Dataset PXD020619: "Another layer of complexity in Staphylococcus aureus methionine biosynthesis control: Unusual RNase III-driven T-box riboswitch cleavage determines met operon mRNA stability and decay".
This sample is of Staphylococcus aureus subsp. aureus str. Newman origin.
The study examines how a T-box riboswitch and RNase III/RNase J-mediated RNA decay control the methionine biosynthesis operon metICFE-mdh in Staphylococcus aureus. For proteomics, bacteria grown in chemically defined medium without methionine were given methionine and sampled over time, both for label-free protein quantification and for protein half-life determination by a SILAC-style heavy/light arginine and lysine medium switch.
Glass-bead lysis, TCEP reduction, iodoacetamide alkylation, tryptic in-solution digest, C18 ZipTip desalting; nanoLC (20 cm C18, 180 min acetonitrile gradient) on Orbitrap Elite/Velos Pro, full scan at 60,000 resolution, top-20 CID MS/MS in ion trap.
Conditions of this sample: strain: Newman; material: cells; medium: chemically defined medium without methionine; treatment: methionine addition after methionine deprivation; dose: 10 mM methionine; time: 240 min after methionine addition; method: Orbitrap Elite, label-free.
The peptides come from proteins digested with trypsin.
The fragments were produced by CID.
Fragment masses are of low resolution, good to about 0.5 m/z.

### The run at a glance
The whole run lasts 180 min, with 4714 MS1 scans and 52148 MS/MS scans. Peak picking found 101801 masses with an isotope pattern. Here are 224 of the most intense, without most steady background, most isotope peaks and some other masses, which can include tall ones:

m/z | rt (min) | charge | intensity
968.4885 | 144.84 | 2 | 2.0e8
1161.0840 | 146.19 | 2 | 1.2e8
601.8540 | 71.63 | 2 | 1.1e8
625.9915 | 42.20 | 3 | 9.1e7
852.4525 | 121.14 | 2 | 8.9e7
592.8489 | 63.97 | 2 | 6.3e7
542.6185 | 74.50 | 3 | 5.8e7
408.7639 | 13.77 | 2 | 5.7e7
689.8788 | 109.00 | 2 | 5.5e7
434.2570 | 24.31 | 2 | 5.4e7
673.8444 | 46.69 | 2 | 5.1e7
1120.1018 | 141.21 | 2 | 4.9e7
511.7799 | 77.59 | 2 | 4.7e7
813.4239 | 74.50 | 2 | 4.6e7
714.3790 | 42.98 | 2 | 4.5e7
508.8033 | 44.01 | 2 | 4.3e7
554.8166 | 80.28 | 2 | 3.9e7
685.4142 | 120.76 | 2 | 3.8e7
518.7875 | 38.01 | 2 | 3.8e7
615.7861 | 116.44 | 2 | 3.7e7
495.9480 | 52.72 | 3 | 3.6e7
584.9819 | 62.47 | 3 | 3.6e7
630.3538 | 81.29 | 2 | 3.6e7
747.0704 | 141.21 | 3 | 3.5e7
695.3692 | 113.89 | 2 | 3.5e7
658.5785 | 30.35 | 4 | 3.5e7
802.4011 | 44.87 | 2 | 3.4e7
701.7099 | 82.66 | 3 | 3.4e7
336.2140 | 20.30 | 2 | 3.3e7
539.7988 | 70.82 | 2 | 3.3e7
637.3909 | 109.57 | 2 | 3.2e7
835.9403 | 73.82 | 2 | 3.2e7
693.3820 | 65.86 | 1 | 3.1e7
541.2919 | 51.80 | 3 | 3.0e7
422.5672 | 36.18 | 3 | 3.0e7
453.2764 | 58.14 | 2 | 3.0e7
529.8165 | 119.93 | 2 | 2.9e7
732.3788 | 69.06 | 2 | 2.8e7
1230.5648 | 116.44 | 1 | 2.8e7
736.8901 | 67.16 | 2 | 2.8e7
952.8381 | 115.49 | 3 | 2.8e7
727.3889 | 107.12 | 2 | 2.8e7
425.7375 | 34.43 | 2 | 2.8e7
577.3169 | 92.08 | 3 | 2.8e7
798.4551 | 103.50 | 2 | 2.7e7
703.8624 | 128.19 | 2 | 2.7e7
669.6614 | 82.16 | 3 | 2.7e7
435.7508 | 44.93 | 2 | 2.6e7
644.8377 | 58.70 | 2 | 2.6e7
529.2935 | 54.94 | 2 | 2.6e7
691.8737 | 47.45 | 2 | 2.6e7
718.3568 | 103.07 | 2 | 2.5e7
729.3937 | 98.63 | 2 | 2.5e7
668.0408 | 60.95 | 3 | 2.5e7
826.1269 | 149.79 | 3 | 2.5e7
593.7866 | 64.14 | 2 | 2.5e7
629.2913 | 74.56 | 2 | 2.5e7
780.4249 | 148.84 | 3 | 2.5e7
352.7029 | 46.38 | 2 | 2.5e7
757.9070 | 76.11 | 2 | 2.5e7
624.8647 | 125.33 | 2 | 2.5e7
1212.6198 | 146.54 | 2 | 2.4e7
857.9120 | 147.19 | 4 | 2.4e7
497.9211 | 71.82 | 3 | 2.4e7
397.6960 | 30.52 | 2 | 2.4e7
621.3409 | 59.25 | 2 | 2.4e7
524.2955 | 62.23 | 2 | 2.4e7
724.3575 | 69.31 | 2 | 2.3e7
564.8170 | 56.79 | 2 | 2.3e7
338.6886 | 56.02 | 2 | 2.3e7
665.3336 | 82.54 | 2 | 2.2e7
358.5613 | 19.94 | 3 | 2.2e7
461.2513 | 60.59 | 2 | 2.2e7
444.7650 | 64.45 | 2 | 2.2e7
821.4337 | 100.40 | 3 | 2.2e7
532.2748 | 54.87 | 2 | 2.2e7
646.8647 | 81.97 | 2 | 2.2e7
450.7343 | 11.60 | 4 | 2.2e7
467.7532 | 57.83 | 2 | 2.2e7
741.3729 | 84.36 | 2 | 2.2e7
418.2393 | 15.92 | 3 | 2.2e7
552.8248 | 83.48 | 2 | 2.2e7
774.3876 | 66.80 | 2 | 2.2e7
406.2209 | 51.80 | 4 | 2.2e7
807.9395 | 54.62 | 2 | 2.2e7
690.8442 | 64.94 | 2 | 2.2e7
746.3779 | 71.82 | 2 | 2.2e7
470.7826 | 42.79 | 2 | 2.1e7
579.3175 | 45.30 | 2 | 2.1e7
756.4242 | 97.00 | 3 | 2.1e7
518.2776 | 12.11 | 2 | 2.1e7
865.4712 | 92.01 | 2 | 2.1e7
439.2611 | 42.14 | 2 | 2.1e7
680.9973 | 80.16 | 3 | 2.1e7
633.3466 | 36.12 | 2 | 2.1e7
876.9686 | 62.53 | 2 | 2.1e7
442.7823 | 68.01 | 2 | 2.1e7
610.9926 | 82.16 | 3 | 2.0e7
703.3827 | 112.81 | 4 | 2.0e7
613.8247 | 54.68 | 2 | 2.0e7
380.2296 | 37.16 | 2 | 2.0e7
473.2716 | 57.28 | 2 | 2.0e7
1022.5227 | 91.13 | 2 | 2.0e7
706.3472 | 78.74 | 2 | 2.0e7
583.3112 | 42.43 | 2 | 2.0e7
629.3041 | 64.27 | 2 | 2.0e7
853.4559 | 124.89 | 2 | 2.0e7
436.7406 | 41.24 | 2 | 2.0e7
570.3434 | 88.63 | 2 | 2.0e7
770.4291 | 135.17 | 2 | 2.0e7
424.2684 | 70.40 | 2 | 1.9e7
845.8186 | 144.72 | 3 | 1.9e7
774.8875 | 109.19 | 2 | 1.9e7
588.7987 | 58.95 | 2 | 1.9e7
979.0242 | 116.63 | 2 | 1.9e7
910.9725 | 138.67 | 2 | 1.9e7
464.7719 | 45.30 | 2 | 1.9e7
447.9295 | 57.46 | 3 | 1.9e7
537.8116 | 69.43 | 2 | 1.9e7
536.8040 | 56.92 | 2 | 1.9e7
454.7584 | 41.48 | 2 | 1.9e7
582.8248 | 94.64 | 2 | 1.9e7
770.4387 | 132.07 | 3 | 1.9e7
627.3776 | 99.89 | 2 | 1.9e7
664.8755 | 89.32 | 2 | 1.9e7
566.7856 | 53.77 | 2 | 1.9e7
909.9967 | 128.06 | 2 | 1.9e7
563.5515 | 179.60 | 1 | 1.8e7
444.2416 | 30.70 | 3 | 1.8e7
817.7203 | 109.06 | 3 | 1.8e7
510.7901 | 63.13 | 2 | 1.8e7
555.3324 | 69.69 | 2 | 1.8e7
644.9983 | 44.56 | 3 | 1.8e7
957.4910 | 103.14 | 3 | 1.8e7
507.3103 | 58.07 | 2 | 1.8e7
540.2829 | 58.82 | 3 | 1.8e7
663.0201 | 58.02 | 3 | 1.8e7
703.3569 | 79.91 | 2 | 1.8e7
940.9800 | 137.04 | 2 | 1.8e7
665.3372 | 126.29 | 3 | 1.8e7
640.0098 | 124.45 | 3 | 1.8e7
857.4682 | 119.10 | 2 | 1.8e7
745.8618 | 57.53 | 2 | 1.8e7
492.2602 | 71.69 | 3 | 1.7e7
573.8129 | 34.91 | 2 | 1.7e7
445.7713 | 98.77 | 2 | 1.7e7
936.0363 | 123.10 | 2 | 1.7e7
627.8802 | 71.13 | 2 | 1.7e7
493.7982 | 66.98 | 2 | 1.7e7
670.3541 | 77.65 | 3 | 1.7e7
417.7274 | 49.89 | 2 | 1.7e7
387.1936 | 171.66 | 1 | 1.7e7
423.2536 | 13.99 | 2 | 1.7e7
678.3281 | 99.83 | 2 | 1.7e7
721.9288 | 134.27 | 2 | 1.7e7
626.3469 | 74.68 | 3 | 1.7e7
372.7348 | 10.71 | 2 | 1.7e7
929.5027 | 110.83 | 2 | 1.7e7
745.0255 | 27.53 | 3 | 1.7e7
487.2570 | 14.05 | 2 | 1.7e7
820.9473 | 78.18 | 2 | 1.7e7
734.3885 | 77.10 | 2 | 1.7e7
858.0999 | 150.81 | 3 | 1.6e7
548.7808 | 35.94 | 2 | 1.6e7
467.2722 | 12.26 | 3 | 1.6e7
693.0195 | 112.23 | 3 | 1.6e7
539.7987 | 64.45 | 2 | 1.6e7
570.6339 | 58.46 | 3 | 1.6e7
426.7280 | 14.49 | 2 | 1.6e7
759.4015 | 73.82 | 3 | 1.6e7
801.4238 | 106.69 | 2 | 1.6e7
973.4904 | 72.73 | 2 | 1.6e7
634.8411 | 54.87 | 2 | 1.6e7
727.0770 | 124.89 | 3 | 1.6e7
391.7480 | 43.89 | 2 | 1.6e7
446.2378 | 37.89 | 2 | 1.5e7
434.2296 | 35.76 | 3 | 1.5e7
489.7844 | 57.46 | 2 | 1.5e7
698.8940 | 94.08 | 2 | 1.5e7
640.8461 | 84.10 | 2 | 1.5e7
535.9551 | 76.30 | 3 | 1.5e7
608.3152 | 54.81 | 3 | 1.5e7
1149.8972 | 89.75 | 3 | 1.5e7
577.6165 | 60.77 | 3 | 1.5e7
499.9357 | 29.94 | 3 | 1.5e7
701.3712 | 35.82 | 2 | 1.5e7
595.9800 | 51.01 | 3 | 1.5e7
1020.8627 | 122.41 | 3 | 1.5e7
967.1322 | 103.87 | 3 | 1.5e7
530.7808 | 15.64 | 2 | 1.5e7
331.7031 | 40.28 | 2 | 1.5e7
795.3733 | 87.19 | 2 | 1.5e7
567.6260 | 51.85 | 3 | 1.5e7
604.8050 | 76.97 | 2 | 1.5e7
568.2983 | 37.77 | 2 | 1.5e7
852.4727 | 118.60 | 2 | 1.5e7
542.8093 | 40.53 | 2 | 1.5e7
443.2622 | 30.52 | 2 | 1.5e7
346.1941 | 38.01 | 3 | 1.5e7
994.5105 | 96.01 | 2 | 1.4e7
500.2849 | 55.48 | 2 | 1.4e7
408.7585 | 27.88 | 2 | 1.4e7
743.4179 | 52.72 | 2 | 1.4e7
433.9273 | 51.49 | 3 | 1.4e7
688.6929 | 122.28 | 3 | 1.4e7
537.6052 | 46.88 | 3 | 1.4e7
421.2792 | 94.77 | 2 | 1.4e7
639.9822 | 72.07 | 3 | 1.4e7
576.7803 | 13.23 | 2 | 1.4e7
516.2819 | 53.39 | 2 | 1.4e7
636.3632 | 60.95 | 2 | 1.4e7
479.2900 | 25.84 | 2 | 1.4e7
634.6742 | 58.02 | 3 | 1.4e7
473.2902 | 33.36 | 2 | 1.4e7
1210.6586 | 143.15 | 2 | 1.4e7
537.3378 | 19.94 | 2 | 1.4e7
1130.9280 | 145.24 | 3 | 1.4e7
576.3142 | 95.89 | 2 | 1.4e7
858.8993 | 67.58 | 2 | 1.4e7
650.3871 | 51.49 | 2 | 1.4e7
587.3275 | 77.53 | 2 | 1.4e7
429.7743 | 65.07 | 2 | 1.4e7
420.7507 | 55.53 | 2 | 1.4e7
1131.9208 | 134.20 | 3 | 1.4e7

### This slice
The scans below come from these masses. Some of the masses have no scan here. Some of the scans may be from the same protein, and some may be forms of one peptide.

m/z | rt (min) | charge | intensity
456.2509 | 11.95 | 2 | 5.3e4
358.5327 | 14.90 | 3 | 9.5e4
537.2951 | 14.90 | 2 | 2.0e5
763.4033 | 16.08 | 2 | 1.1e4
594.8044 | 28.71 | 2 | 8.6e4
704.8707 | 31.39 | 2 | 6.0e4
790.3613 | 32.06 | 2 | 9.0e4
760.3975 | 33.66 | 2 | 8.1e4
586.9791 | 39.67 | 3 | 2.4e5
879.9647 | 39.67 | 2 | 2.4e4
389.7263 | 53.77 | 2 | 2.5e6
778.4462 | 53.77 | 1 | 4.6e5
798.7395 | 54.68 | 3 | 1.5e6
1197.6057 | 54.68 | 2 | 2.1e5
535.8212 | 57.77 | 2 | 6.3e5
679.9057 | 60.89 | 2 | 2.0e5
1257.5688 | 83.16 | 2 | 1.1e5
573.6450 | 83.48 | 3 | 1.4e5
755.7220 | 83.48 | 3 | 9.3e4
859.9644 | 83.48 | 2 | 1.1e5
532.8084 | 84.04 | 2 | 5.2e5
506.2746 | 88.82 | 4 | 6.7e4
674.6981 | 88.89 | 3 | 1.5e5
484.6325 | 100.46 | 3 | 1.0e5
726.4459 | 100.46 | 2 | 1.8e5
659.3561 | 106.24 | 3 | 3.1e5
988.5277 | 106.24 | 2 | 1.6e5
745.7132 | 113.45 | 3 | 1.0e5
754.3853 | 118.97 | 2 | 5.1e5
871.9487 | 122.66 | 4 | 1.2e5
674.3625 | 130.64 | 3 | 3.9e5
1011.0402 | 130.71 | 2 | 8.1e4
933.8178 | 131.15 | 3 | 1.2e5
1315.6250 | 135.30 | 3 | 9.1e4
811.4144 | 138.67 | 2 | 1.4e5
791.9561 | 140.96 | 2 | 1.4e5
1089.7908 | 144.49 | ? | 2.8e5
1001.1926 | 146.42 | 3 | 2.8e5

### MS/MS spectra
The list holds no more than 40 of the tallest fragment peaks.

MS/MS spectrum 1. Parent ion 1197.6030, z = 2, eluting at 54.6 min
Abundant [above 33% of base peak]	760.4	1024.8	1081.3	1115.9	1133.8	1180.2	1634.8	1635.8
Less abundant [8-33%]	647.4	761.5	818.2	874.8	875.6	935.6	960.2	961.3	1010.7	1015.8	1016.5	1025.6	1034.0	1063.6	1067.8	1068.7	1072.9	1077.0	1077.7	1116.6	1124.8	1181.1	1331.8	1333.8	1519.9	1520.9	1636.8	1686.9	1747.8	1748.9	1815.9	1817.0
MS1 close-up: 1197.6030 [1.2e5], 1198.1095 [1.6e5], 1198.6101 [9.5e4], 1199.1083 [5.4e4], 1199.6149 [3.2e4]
Assignments: b14 = 1634.8 | b14 13C = 1635.8 | b19++ = 1081.3 | b18++ or y18-H2O++ = 1024.8 | y7 = 760.4 | b13 = 1519.9 | b20++ = 1124.8 | b15 = 1747.8 | b15++ = 874.8 | b13 13C = 1520.9 | y7 13C = 761.5 | b15 13C = 1748.9 | b11 = 1333.8 | b17++ = 960.2 | y15 = 1686.9 | b14++ = 818.2 | b8 = 935.6 | y19++ = 1077.0 | y16 = 1815.9 | y6 = 647.4 | y12 = 1331.8 | y16 13C = 1817.0 | b9 = 1063.6
Peptide candidates:
#1 LQSHIENLQNRGEDIGNEISK (99%)
From: Uncharacterized protein (NWMN_1730, A0A0H3K972)

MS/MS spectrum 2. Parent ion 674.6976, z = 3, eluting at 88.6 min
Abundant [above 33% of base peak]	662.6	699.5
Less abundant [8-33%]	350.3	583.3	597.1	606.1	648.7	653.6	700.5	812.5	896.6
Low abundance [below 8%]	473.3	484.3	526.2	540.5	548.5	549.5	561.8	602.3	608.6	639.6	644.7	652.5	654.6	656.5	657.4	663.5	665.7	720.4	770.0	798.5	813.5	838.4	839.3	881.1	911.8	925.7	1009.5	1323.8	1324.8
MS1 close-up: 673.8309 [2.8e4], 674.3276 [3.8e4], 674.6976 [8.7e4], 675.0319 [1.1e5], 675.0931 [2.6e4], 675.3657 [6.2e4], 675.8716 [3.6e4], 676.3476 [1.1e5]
Assignments: y6 = 699.5 | b13++ = 662.6 | y6 13C = 700.5 | b12++ = 606.1 | b13-H2O++ = 653.6 | y6++ = 350.3 | b12-H2O++ = 597.1 | y7 = 812.5 | b6 = 583.3 | b11++ = 549.5 | y4 = 473.3 | b13 = 1323.8 | y7 13C = 813.5 | b8 = 798.5 | y5 = 602.3 | y13++ = 720.4 | y8 = 925.7 | b13 13C = 1324.8 | y14++ = 770.0 | b11-H2O++ = 540.5 | b5 = 484.3
Peptide candidates:
#1 AGAFHVSKPSDLIPELQGR (99%)
From: ATP-dependent protease ATPase subunit HslU (hslU, A6QGF4)

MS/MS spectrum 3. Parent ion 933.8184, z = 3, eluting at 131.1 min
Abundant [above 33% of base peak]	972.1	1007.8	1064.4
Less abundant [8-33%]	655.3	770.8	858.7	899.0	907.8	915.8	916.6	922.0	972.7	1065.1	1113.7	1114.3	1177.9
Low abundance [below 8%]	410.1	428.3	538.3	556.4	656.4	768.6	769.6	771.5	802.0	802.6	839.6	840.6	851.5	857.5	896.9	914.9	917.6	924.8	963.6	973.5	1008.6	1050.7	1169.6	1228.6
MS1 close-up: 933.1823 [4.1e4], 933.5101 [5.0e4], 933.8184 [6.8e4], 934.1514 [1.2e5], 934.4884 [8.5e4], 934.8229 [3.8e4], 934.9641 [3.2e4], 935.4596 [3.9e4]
Assignments: y21++ = 1064.4 | y20++ = 1007.8 | y19++ = 972.1 | y22++ = 1113.7 | y23++ = 1177.9 | b6-H2O = 655.3 | y16++ = 858.7 | y15++ = 802.0 | b8-H2O = 839.6 | b6-H2O 13C = 656.4 | b4-H2O = 428.3 | b8 = 857.5
Peptide candidates:
#1 ETNTQVIAGGLINTIDEVNEAVKN(+0.98)GAK (60%)
#2 ETNTQVIAGGLINTIDEVN(+0.98)EAVKNGAK (10%)
#3 ETNTQVIAGGLIN(+0.98)TIDEVNEAVKNGAK (5%)
From: Glycerol uptake operon antiterminator regulatory protein (glpP, A0A0H3K8F7), if the peptide is right

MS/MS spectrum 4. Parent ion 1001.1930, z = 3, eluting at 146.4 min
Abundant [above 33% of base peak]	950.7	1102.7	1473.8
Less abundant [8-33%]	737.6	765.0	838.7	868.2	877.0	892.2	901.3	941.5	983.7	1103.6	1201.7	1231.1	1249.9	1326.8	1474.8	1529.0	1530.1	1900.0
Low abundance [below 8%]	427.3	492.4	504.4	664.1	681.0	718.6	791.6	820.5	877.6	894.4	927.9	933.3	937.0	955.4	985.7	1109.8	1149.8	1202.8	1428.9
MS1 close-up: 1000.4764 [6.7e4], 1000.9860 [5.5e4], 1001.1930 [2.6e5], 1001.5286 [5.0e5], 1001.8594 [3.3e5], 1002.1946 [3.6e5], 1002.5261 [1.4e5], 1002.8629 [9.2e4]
Assignments: y10 = 1102.7 | b17++ = 950.7 | b13 = 1473.8 | y14++ = 765.0 | y14 = 1529.0 | b12 = 1326.8 | y10 13C = 1103.6 | b23++ = 1249.9 | b13 13C = 1474.8 | b16-H2O++ = 892.2 | b17-H2O++ = 941.5 | b16++ = 901.3 | y11 = 1201.7 | y15++ = 838.7 | b9 = 983.7 | b13++ = 737.6 | b17 = 1900.0 | y14 13C = 1530.1 | y4 = 504.4 | b12++ = 664.1 | b21++ = 1149.8 | b9++ = 492.4 | y11 13C = 1202.8 | y7 = 791.6
Peptide candidates:
#1 FAQDLGHTITELFPTEVPITSAEPFIK (90%)
From: NAD(P)/FAD-dependent oxidoreductase (NWMN_1648, A0A0H3K939)

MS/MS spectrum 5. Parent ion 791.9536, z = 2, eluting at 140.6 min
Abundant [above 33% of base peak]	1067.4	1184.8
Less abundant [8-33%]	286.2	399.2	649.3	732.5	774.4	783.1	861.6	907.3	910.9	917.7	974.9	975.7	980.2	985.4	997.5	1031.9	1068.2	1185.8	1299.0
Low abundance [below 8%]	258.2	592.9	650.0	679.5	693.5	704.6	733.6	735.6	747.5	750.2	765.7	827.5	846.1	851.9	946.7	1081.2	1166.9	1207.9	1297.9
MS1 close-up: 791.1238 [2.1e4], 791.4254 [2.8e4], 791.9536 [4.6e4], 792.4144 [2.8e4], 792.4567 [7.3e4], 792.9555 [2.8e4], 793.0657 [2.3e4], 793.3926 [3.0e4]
Assignments: y11 = 1184.8 | y11 13C = 1185.8 | precursor-H2O++ = 783.1 | y7 = 732.5 | b3 = 399.2 | y12++ = 649.3 | y8 = 861.6 | b2 = 286.2 | y11++ = 592.9 | y11-H2O = 1166.9 | y7 13C = 733.6 | b6-H2O = 704.6 | b11 = 1207.9 | y12 = 1297.9 | a2 = 258.2
Peptide candidates:
#1 (+57.02)-DILPILEGSVIQTK (30%)
#2 D(+57.02)ILPILEGSVIQTK (5%)
From: ATP-dependent protease ATPase subunit HslU (hslU, A6QGF4), if the peptide is right

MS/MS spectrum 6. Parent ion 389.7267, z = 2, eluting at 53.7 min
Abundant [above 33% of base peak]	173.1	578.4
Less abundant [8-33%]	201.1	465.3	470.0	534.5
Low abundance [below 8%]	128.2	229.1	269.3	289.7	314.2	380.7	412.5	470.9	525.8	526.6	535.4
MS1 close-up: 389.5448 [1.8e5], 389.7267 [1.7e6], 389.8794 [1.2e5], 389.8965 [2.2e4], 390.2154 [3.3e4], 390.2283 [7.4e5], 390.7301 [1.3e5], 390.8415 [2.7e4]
Assignments: y5 = 578.4 | a2 = 173.1 | b2 = 201.1 | y4 = 465.3 | b3 = 314.2 | precursor-H2O++ = 380.7 | y5++ = 289.7
Peptide candidates:
#1 SLLGNFK (90%)
From: Uncharacterized protein (NWMN_1730, A0A0H3K972)

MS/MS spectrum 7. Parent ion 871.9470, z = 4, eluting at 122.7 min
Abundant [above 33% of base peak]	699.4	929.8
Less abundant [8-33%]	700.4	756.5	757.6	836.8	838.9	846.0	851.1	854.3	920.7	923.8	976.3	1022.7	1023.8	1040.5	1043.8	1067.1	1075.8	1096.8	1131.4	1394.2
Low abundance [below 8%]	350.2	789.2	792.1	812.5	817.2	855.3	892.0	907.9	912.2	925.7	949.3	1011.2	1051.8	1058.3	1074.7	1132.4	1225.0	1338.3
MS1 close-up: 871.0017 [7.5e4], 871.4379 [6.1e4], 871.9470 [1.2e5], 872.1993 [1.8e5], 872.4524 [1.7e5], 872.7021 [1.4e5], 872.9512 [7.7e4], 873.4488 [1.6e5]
Relative to scan 2, this peptide measures about 1462.69 Da heavier. The peaks in common include scan 2's y6, y6++, y7 and y8. Shifted by that mass, divided by the ion's charge: scan 2's b13++ to 1394.2 (b26++ here).
Assignments: y6 = 699.4 | b26+++ = 929.8 | y6 13C = 700.4 | b21++ = 1131.4 | b24+++ = 854.3 | y9 or y20++ = 1040.5 | b20++ = 1067.1 | b26++ = 1394.2 | y9-H2O or y28+++ = 1022.7 | y15++ = 838.9 | y21++ = 1096.8 | y18++ = 976.3 | y8 = 925.7 | y6++ = 350.2 | y16++ = 912.2 | y7 = 812.5 | b25+++ = 892.0
Peptide candidates:
#1 YGTVNTEHMLFIGAGAFHVSKPSDLIPELQGR (90%)
From: ATP-dependent protease ATPase subunit HslU (hslU, A6QGF4)

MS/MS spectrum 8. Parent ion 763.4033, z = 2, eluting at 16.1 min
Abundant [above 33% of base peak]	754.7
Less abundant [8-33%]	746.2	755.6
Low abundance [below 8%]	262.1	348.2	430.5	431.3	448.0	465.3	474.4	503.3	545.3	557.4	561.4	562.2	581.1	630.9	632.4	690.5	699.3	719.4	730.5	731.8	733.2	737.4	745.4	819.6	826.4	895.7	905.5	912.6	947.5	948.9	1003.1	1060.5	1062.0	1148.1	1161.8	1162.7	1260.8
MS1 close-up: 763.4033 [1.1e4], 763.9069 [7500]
Assignments: precursor-H2O++ = 754.7 | y9 = 1060.5 | y11 = 1260.8 | y10 = 1161.8 | y10 13C = 1162.7
Peptide candidates:
#1 QHVTIKEEEAVSR (99%)
From: NAD(P)/FAD-dependent oxidoreductase (NWMN_1648, A0A0H3K939)

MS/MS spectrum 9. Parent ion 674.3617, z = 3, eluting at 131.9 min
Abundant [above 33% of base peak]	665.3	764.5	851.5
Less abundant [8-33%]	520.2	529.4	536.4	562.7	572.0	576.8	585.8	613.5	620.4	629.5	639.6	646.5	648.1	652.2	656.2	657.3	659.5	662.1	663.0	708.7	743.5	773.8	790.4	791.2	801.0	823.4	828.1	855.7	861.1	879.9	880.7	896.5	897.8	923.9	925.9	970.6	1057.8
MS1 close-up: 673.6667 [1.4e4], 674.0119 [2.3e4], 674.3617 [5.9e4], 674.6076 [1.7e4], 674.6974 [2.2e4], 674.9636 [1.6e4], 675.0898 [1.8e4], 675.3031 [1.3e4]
Assignments: y5 = 665.3 | y7 = 851.5 | y6 = 764.5 | b11++ = 629.5 | b10++ = 585.8 | b9++ = 529.4 | y4 = 536.4 | b14++ = 801.0 | b7 = 855.7 | b8 = 970.6 | b13++ = 743.5 | b9 = 1057.8 | b5 = 613.5
Peptide candidates:
#1 FPIRVELDSLSVEDFVR (99%)
From: ATP-dependent protease ATPase subunit HslU (hslU, A6QGF4)

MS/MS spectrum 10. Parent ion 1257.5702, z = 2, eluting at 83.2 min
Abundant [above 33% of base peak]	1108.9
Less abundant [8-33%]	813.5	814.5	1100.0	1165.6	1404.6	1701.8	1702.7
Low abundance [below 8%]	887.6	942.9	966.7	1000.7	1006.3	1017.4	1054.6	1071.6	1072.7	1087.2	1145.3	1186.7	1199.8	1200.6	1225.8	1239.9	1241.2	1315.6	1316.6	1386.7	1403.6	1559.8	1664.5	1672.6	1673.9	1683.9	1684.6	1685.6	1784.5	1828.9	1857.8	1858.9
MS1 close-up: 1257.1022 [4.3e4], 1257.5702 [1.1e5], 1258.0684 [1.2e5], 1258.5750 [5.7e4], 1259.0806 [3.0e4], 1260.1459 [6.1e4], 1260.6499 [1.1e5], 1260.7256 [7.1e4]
Assignments: y19++ = 1108.9 | y7 = 813.5 | b16 = 1701.8 | y9 = 1071.6 | b12 = 1199.8 | y11 = 1315.6 | y11 13C = 1316.6 | b16-H2O = 1683.9 | y16 = 1857.8 | b16-NH3 = 1684.6 | y9 13C = 1072.7
Peptide candidates:
#1 GGAIPNFGQNNEDEEEPPTEEIK (90%)
From: ATP-dependent protease ATPase subunit HslU (hslU, A6QGF4)

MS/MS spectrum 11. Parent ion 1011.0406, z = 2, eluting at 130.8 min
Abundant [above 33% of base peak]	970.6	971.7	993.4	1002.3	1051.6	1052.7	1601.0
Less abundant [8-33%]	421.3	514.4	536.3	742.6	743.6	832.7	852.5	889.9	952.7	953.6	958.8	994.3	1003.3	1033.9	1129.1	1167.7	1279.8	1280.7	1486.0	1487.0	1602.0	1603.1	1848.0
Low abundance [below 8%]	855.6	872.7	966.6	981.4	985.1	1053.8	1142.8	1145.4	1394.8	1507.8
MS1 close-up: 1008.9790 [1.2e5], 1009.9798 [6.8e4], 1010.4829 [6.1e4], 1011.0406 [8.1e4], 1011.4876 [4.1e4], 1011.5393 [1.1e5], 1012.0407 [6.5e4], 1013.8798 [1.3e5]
Same neutral mass as scan 9, in a different charge state. Recurring here: scan 9's b7, b8 and y4.
Assignments: b8 = 970.6 | y9 = 1051.6 | precursor-H2O++ = 1002.3 | y9 13C = 1052.7 | b8 13C = 971.7 | b14 = 1601.0 | b14 13C = 1602.0 | y3 = 421.3 | b13 = 1486.0 | y11 = 1279.8 | b13 13C = 1487.0 | y4 = 536.3 | y14++ = 832.7 | b6 = 742.6 | y11 13C = 1280.7 | b8-NH3 = 953.6 | b4 = 514.4 | b8-H2O = 952.7 | a10 = 1142.8 | b7 = 855.6 | y13 = 1507.8
Peptide candidates:
#1 FPIRVELDSLSVEDFVR (90%)
From: ATP-dependent protease ATPase subunit HslU (hslU, A6QGF4)

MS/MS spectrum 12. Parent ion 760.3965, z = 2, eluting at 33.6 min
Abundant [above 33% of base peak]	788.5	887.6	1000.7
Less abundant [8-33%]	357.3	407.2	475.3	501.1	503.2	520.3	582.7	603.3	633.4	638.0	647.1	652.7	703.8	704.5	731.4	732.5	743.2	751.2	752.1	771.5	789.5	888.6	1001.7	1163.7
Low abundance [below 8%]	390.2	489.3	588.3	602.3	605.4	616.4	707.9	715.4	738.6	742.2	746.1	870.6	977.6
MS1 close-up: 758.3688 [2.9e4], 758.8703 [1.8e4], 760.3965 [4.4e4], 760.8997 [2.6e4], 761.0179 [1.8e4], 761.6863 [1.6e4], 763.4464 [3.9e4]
Assignments: y7 = 788.5 | y8 = 887.6 | y9 = 1000.7 | y8 13C = 888.6 | y11++ = 647.1 | y10++ = 582.7 | b4 = 520.3 | y9 13C = 1001.7 | y5 = 603.3 | y10 = 1163.7 | y11-H2O++ = 638.0 | b5 = 633.4 | b4-NH3 = 503.2 | b6 = 732.5 | y6 = 731.4 | b7-H2O or y7-NH3 = 771.5 | y12++ = 703.8 | b3 = 357.3 | y9++ = 501.1 | b6-NH3 = 715.4 | y4 = 489.3 | a5 = 605.4 | y8-NH3 = 870.6 | b5-NH3 = 616.4
Peptide candidates:
#1 LNEYIVGQNDAKR (99%)
From: ATP-dependent protease ATPase subunit HslU (hslU, A6QGF4)

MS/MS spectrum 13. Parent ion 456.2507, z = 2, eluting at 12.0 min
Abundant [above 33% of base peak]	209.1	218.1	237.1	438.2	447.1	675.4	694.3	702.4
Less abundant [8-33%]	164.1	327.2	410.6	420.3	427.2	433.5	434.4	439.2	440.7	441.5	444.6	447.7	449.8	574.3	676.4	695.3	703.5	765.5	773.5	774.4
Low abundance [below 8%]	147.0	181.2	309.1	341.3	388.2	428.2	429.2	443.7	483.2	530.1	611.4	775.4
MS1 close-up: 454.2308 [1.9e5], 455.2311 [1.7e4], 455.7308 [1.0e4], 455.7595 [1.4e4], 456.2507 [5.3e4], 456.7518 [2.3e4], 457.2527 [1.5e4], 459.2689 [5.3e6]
Assignments: y6 = 675.4 | precursor-H2O++ = 447.1 | b6 = 694.3 | a2 = 209.1 | b2 = 237.1 | y2 = 218.1 | y7 = 774.4 | y6 13C = 676.4 | b6 13C = 695.3 | b7 = 765.5 | y5 = 574.3 | y7++ = 388.2 | y1 = 147.0 | y7 13C = 775.4
Peptide candidates:
#1 HVTLQDAK (99%)
From: Replication-associated recombination protein A (NWMN_1529, A0A0H3KD45)

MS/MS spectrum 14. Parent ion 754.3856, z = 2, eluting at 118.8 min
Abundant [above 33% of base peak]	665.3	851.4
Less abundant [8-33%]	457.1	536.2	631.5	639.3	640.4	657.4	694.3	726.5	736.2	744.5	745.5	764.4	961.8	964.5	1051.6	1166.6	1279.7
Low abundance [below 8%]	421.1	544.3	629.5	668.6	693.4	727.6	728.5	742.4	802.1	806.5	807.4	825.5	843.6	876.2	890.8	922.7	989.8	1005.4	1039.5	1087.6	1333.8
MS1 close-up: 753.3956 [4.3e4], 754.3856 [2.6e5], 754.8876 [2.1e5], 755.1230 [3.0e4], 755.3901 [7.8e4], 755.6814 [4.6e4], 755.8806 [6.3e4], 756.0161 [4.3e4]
Relative to scan 9, this peptide measures about 513.31 Da lighter. The peaks in common include scan 9's y4, y5, y6 and y7. Moved by the same mass: scan 9's b8 to 457.1 (b4 here), b9 to 544.3 (b5 here).
Assignments: y7 = 851.4 | y5 = 665.3 | y6 = 764.4 | y11 = 1279.7 | y9 = 1051.6 | y8 = 964.5 | b6 = 657.4 | y10 = 1166.6 | y11++ = 640.4 | y4 = 536.2 | b6-H2O = 639.3 | y11-H2O++ = 631.5 | precursor-H2O++ = 745.5 | b7-H2O = 726.5 | b7 = 744.5 | b4 = 457.1 | b8-H2O = 825.5 | b5 = 544.3 | b10 = 1087.6 | y3 = 421.1 | a6 = 629.5 | b12 = 1333.8 | b8 = 843.6
Peptide candidates:
#1 VELDSLSVEDFVR (99%)
From: ATP-dependent protease ATPase subunit HslU (hslU, A6QGF4)

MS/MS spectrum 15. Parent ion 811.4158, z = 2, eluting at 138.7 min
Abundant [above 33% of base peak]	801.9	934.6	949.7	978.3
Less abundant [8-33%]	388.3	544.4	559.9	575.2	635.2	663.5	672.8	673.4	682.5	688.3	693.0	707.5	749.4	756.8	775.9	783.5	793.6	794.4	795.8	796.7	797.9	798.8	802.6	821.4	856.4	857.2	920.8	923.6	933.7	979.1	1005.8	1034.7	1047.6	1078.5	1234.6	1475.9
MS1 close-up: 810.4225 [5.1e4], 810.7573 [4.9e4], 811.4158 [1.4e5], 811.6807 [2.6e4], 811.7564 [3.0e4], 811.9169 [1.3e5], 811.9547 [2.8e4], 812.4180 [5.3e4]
Assignments: y8 = 934.6 | b5 = 575.2 | b6 = 688.3 | y7 = 821.4 | b9 = 1078.5 | b13 = 1475.9 | y5 = 544.4 | y6 = 707.5 | b11 = 1234.6 | b7-H2O = 783.5 | y9 = 1047.6 | y3 = 388.3
Peptide candidates:
#1 (-17.03)-QSFNDILNYGVQIK (99%)
From: Uncharacterized protein (NWMN_1730, A0A0H3K972)

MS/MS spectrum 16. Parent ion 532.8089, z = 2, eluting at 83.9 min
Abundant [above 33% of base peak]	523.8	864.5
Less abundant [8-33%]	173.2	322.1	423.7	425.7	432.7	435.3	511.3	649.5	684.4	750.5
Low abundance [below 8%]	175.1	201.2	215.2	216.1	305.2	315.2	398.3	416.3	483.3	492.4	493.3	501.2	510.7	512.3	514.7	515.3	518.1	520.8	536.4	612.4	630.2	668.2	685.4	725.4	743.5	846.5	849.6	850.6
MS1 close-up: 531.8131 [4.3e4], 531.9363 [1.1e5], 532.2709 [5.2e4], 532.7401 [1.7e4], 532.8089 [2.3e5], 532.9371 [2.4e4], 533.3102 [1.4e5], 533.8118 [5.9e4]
Assignments: precursor-H2O++ = 523.8 | y7 = 864.5 | b5-H2O = 511.3 | y5 = 649.5 | y6 = 750.5 | y7-H2O++ = 423.7 | y3 = 435.3 | y2 = 322.1 | y7++ = 432.7 | a2 = 173.2 | b4 = 416.3 | b2 = 201.2 | y7-H2O = 846.5 | b7-H2O = 725.4 | a5 = 501.2 | b6-H2O = 612.4 | b6 = 630.2 | b4-H2O = 398.3 | y2-NH3 = 305.2 | b3 = 315.2 | b7 = 743.5 | y1 = 175.1
Peptide candidates:
#1 SLNTLTIFR (99%)
From: Glycerol uptake operon antiterminator regulatory protein (glpP, A0A0H3K8F7)

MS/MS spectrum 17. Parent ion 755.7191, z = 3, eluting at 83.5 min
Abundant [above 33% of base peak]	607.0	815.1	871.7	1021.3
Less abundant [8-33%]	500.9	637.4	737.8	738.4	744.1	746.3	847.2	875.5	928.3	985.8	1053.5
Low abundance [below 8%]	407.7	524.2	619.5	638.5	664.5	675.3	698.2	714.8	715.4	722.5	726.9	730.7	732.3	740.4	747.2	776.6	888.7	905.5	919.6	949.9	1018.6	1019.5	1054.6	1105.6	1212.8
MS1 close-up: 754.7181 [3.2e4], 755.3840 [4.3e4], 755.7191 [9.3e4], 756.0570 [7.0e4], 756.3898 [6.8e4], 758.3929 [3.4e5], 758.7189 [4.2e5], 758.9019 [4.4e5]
Assignments: y11++ = 607.0 | y19++ = 1021.3 | y15++ = 815.1 | y16++ = 871.7 | y18++ = 985.8 | y9++ = 500.9 | b6 = 637.4 | y17++ = 928.3 | b10 = 1053.5 | b5 = 524.2 | y13++ = 714.8 | b10 13C = 1054.6 | y7++ = 407.7 | b6 13C = 638.5 | y11 = 1212.8 | y12++ = 664.5
Peptide candidates:
#1 SHADLLISTDPDADRLGIAER (99%)
From: Phosphoglucomutase (pgcA, Q99RE2)

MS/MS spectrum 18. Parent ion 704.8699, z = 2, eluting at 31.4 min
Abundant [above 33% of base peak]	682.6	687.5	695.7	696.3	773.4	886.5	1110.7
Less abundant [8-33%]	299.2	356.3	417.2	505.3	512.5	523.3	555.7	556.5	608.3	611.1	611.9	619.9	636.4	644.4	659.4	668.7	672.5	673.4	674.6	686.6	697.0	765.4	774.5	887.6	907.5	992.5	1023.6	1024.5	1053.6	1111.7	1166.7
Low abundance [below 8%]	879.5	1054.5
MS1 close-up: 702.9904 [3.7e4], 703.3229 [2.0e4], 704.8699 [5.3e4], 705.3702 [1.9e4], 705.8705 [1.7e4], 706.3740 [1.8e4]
Assignments: precursor-H2O++ = 695.7 | y9 = 1110.7 | y6 = 773.4 | y7 = 886.5 | y8 = 1023.6 | y5 = 644.4 | y9 13C = 1111.7 | b5 = 636.4 | b4 = 523.3 | y3 = 417.2 | y6 13C = 774.5 | b6 = 765.4 | a5 = 608.3 | y9++ = 555.7 | y10++ = 619.9 | b8 = 992.5 | y8 13C = 1024.5 | b4-H2O = 505.3 | y7 13C = 887.6 | b2 = 299.2 | b7 = 879.5
Peptide candidates:
#1 (+57.02)-LQSHIENLQNR (85%)
From: Uncharacterized protein (NWMN_1730, A0A0H3K972)

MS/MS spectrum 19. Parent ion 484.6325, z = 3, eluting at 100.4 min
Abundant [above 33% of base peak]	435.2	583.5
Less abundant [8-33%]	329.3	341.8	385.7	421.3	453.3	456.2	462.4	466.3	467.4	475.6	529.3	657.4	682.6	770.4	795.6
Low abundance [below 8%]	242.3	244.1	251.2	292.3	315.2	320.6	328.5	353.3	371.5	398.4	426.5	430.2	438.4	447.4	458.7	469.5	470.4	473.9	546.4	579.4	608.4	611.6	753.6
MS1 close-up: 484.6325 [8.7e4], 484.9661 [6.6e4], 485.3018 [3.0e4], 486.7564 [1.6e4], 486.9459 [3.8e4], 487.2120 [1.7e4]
Assignments: y5 = 583.5 | b8++ = 435.2 | y7 = 795.6 | y6 = 682.6 | b7 = 770.4 | b7++ = 385.7 | y8++ = 462.4 | b6++ = 329.3 | b5 = 529.3 | b6 = 657.4 | y6++ = 341.8 | y4-NH3 = 469.5 | y7++ = 398.4 | y5++ = 292.3 | b2 = 244.1 | b4 = 430.2 | y2-H2O = 242.3
Peptide candidates:
#1 DKDAVQIVPLIIK (99%)
From: Phosphoglucomutase (pgcA, Q99RE2)

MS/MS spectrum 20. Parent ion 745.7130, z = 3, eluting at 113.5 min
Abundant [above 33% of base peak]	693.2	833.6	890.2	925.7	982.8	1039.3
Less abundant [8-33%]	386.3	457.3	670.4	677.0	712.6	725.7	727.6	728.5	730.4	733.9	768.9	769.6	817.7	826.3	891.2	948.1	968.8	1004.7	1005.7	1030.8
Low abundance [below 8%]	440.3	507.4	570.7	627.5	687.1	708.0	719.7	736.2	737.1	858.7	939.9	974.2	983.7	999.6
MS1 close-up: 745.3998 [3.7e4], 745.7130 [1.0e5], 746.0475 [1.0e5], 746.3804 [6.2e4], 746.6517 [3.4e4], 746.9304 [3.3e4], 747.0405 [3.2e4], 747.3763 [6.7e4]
Assignments: y16++ = 890.2 | y17++ = 925.7 | y19++ = 1039.3 | y15++ = 833.6 | y19+++ = 693.2 | y14++ = 768.9 | y13++ = 712.6 | y12++ = 677.0 | b4 = 386.3 | b5 = 457.3 | b5-NH3 = 440.3
Peptide candidates:
#1 SALNALELAVLSADNDKDGYR (90%)
From: Replication-associated recombination protein A (NWMN_1529, A0A0H3KD45)

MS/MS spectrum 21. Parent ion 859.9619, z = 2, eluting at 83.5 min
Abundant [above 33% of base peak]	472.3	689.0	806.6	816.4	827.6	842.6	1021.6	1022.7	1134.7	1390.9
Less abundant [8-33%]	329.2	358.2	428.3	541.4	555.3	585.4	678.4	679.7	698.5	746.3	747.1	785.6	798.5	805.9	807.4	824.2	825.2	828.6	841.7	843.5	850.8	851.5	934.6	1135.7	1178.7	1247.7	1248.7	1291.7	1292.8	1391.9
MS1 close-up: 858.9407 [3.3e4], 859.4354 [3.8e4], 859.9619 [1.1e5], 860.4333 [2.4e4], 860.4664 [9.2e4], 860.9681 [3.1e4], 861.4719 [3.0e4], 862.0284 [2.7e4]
Assignments: y9 = 1021.6 | b4 = 472.3 | y10 = 1134.7 | b12 = 1390.9 | y9 13C = 1022.7 | y7 = 806.6 | y12++ = 689.0 | y6 = 678.4 | y5 = 541.4 | y8 = 934.6 | y10 13C = 1135.7 | b5 = 585.4 | b12 13C = 1391.9 | b11 = 1291.7 | y3 = 329.2 | y11 = 1247.7 | y4 = 428.3 | precursor-H2O++ = 850.8 | b10 = 1178.7 | b6 = 698.5 | b7 = 785.6 | y11 13C = 1248.7 | y7 13C = 807.4 | b11 13C = 1292.8
Peptide candidates:
#1 NIDEIISQQHLVGPR (99%)
From: Replication-associated recombination protein A (NWMN_1529, A0A0H3KD45)

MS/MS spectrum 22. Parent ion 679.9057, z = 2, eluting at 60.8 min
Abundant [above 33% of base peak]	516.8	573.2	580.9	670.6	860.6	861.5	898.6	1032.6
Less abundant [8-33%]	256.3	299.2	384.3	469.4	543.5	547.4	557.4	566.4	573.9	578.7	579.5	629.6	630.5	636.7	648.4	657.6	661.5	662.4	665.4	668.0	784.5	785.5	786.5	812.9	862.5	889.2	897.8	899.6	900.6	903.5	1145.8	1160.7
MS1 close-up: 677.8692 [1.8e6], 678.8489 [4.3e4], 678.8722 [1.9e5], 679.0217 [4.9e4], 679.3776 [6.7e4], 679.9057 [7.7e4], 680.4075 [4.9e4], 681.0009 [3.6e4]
Assignments: y9 = 1032.6 | y11++ = 580.9 | y9++ = 516.8 | precursor-H2O++ = 670.6 | y12++ = 630.5 | y11 = 1160.7 | a4 = 299.2 | y5 = 547.4 | a8 = 784.5 | b3 = 256.3
Peptide candidates:
#1 VVGAPFIKVEATK (90%)
From: ATP-dependent protease ATPase subunit HslU (hslU, A6QGF4)

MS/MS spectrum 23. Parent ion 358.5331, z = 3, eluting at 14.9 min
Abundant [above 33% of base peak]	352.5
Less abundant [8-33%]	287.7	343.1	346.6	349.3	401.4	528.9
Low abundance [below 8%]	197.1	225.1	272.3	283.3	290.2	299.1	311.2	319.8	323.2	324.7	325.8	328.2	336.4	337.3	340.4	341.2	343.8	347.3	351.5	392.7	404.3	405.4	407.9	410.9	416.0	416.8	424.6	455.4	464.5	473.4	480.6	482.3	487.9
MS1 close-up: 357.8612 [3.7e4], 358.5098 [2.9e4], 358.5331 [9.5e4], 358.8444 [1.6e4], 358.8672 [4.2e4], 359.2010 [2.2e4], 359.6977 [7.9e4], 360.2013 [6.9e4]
Assignments: y5++ = 287.7
Peptide candidates:
#1 QLEEGKLEK (98%)
From: ATP-dependent protease ATPase subunit HslU (hslU, A6QGF4)

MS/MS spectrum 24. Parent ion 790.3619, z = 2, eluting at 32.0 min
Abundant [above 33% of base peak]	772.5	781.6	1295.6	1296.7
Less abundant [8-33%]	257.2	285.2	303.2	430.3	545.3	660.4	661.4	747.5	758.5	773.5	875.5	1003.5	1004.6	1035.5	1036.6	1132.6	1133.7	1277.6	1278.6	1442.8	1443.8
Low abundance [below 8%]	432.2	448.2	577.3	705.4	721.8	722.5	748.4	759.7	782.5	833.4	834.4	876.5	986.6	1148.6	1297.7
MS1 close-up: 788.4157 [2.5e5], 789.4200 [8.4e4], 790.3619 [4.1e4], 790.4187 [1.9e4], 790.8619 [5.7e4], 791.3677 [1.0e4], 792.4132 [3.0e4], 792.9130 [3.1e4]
Assignments: y10 = 1295.6 | precursor-H2O++ = 781.6 | y10 13C = 1296.7 | y9 = 1132.6 | y4 = 545.3 | b2 = 285.2 | b3-H2O = 430.3 | y6 = 747.5 | b8 = 1035.5 | b10 = 1277.6 | y9 13C = 1133.7 | y8 = 1003.5 | y7 = 875.5 | y11 = 1442.8 | y2 = 303.2 | b10 13C = 1278.6 | y8 13C = 1004.6 | y11 13C = 1443.8 | a2 = 257.2 | y5 = 660.4 | b4 = 577.3 | y7 13C = 876.5 | b9 = 1148.6 | b6 = 833.4 | y8-NH3 = 986.6 | b5 = 705.4 | y3 = 432.2 | y6 13C = 748.4 | y11++ = 721.8 | b3 = 448.2 | b6 13C = 834.4
Peptide candidates:
#1 HFYEQQSDIEQR (99%)
From: Phosphoglucomutase (pgcA, Q99RE2)

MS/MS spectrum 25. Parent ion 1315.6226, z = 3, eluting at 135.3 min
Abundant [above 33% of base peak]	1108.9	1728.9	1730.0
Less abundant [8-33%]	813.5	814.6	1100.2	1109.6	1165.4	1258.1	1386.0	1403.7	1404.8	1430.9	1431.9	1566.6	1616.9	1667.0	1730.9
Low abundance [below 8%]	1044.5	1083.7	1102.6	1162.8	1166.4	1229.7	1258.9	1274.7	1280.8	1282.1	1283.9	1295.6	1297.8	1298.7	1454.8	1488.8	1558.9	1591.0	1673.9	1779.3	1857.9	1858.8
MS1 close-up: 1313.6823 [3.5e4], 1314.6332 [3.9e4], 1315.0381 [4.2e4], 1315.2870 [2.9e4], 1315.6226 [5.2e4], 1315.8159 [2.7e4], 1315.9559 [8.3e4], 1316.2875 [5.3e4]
Assignments: y19++ = 1108.9 | b17 = 1728.9 | b17 13C = 1730.0 | y7 = 813.5 | b29++ = 1566.6 | y23++ = 1258.1 | b13 = 1430.9 | y19-H2O++ = 1100.2 | y20++ = 1165.4 | y7 13C = 814.6 | y16 = 1858.8 | y13 = 1558.9 | b10 = 1083.7 | y11-NH3 = 1298.7 | b12 = 1283.9 | y22++ = 1229.7 | y14 = 1673.9
Peptide candidates:
#1 KASQTNNPLESLFGGAIPNFGQN(+0.98)NEDEEEPPTEEIK (35%)
#2 KASQTNNPLESLFGGAIPNFGQNN(+0.98)EDEEEPPTEEIK (20%)
#3 KASQTNNPLESLFGGAIPN(+0.98)FGQNNEDEEEPPTEEIK (15%)
#4 KASQTNNPLESLFGGAIPNFGQ(+0.98)NNEDEEEPPTEEIK (5%)
From: ATP-dependent protease ATPase subunit HslU (hslU, A6QGF4), if the peptide is right

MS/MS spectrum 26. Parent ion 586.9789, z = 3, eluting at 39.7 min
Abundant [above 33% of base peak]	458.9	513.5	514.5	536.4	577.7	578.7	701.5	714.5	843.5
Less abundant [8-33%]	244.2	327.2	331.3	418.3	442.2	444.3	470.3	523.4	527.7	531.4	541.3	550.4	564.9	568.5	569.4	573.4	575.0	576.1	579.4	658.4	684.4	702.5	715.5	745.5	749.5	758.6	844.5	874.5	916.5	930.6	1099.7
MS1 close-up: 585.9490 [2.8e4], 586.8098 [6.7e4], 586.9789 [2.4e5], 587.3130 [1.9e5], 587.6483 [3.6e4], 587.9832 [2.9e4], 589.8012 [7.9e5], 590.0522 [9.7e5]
Assignments: b7 = 843.5 | y6 = 701.5 | y8++ = 458.9 | b6 = 714.5 | y13++ or b13++ = 758.6 | y4 = 444.3 | b8 = 930.6 | y2 or b2 = 244.2 | y3 = 331.3 | b13-H2O++ or y13-H2O++ = 749.5 | b4 = 470.3 | b6 13C = 715.5 | y9++ = 523.4 | b11++ = 658.4 | y5 = 573.4 | b7 13C = 844.5 | y8 = 916.5 | y6-NH3 = 684.4 | y6 13C = 702.5
Peptide candidates:
#1 RSLLDEESKQEISPK (99%)
From: ATP-dependent protease ATPase subunit HslU (hslU, A6QGF4)

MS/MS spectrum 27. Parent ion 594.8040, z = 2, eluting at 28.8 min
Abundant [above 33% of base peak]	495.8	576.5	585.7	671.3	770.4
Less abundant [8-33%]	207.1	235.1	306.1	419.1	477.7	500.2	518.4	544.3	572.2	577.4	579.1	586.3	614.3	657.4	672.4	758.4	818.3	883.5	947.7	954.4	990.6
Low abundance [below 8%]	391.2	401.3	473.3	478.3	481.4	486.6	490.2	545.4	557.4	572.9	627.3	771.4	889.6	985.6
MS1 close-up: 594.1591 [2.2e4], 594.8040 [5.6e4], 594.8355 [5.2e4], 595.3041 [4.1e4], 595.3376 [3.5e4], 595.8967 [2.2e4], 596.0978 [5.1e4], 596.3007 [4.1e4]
Assignments: none made
Peptide candidates: no reliable match

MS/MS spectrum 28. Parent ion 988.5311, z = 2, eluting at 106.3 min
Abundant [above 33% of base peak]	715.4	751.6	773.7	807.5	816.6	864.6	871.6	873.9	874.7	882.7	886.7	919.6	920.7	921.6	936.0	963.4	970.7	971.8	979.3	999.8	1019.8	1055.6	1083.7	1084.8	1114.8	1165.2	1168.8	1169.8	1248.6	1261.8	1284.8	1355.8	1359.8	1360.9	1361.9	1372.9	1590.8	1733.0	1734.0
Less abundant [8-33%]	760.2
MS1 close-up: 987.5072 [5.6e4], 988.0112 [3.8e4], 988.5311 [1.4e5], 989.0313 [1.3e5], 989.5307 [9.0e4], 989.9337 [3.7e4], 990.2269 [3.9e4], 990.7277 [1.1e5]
Assignments: precursor-H2O++ = 979.3 | y10 = 1055.6 | b16 = 1733.0 | y14++ = 751.6 | y16++ = 882.7 | y7 = 715.4 | b11 = 1261.8 | b16 13C = 1734.0 | y8 = 871.6 | y11 = 1168.8 | y13 = 1372.9
Peptide candidates:
#1 VLFDEGFIALRPSGTEPK (90%)
From: Phosphoglucomutase (pgcA, Q99RE2)

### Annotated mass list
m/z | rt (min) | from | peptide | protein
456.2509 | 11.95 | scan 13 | HVTLQDAK | Replication-associated recombination protein A (A0A0H3KD45)
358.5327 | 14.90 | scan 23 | QLEEGKLEK | hslU
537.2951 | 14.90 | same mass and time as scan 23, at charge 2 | QLEEGKLEK | hslU
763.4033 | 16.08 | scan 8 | QHVTIKEEEAVSR | NAD(P)/FAD-dependent oxidoreductase (A0A0H3K939)
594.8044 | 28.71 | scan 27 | no label | -
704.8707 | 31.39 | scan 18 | (+57.02)-LQSHIENLQNR | Uncharacterized protein (A0A0H3K972)
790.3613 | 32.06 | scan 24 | HFYEQQSDIEQR | pgcA
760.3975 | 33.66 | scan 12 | LNEYIVGQNDAKR | hslU
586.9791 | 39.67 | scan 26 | RSLLDEESKQEISPK | hslU
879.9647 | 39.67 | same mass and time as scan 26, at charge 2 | RSLLDEESKQEISPK | hslU
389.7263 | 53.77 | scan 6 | SLLGNFK | Uncharacterized protein (A0A0H3K972)
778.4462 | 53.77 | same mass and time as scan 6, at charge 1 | SLLGNFK | Uncharacterized protein (A0A0H3K972)
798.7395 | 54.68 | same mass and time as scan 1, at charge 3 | LQSHIENLQNRGEDIGNEISK | Uncharacterized protein (A0A0H3K972)
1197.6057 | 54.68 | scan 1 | LQSHIENLQNRGEDIGNEISK | Uncharacterized protein (A0A0H3K972)
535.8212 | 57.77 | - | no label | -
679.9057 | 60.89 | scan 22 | VVGAPFIKVEATK | hslU
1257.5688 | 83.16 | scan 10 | GGAIPNFGQNNEDEEEPPTEEIK | hslU
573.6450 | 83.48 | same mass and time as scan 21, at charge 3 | NIDEIISQQHLVGPR | Replication-associated recombination protein A (A0A0H3KD45)
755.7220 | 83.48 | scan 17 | SHADLLISTDPDADRLGIAER | pgcA
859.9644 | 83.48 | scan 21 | NIDEIISQQHLVGPR | Replication-associated recombination protein A (A0A0H3KD45)
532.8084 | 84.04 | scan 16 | SLNTLTIFR | glpP
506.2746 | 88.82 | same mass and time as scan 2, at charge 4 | AGAFHVSKPSDLIPELQGR | hslU
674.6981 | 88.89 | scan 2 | AGAFHVSKPSDLIPELQGR | hslU
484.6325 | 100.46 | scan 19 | DKDAVQIVPLIIK | pgcA
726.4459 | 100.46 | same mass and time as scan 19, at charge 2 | DKDAVQIVPLIIK | pgcA
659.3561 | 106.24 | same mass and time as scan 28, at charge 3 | VLFDEGFIALRPSGTEPK | pgcA
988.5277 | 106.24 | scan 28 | VLFDEGFIALRPSGTEPK | pgcA
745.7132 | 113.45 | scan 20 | SALNALELAVLSADNDKDGYR | Replication-associated recombination protein A (A0A0H3KD45)
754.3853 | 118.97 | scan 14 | VELDSLSVEDFVR | hslU
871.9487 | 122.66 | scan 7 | YGTVNTEHMLFIGAGAFHVSKPSDLIPELQGR | hslU
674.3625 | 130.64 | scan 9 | FPIRVELDSLSVEDFVR | hslU
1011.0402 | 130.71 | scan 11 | FPIRVELDSLSVEDFVR | hslU
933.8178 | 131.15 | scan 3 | ETNTQVIAGGLINTIDEVNEAVKN(+0.98)GAK (uncertain) | glpP, if the peptide is right
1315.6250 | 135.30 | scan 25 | KASQTNNPLESLFGGAIPNFGQN(+0.98)NEDEEEPPTEEIK (only a guess) | hslU, if the peptide is right
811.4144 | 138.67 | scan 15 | (-17.03)-QSFNDILNYGVQIK | Uncharacterized protein (A0A0H3K972)
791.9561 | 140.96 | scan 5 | (+57.02)-DILPILEGSVIQTK (only a guess) | hslU, if the peptide is right
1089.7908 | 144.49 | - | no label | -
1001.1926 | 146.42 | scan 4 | FAQDLGHTITELFPTEVPITSAEPFIK | NAD(P)/FAD-dependent oxidoreductase (A0A0H3K939)

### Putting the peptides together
- Scans 1, 6, 15 and 18: 4 peptides of Uncharacterized protein (NWMN_1730, A0A0H3K972). These scans cover residues 56-69, 85-91 and 101-121 of its 121 residues.
- Scans 2, 7, 9, 10, 11, 12, 14, 22, 23 and 26: 9 peptides of ATP-dependent protease ATPase subunit HslU (hslU, A6QGF4). These scans cover residues 17-29, 41-55, 77-89, 159-181, 190-198 and 318-366 of its 467 residues. Scans 5 and 25 may belong here too.
- Scans 4 and 8: 2 peptides of NAD(P)/FAD-dependent oxidoreductase (NWMN_1648, A0A0H3K939). These scans cover residues 122-134 and 178-204 of its 422 residues.
- Scans 13, 20 and 21: 3 peptides of Replication-associated recombination protein A (NWMN_1529, A0A0H3KD45). These scans cover residues 14-28 and 196-224 of its 424 residues.
- Scans 17, 19, 24 and 28: 4 peptides of Phosphoglucomutase (pgcA, Q99RE2). These scans cover residues 24-35, 286-306, 402-414 and 510-527 of its 552 residues.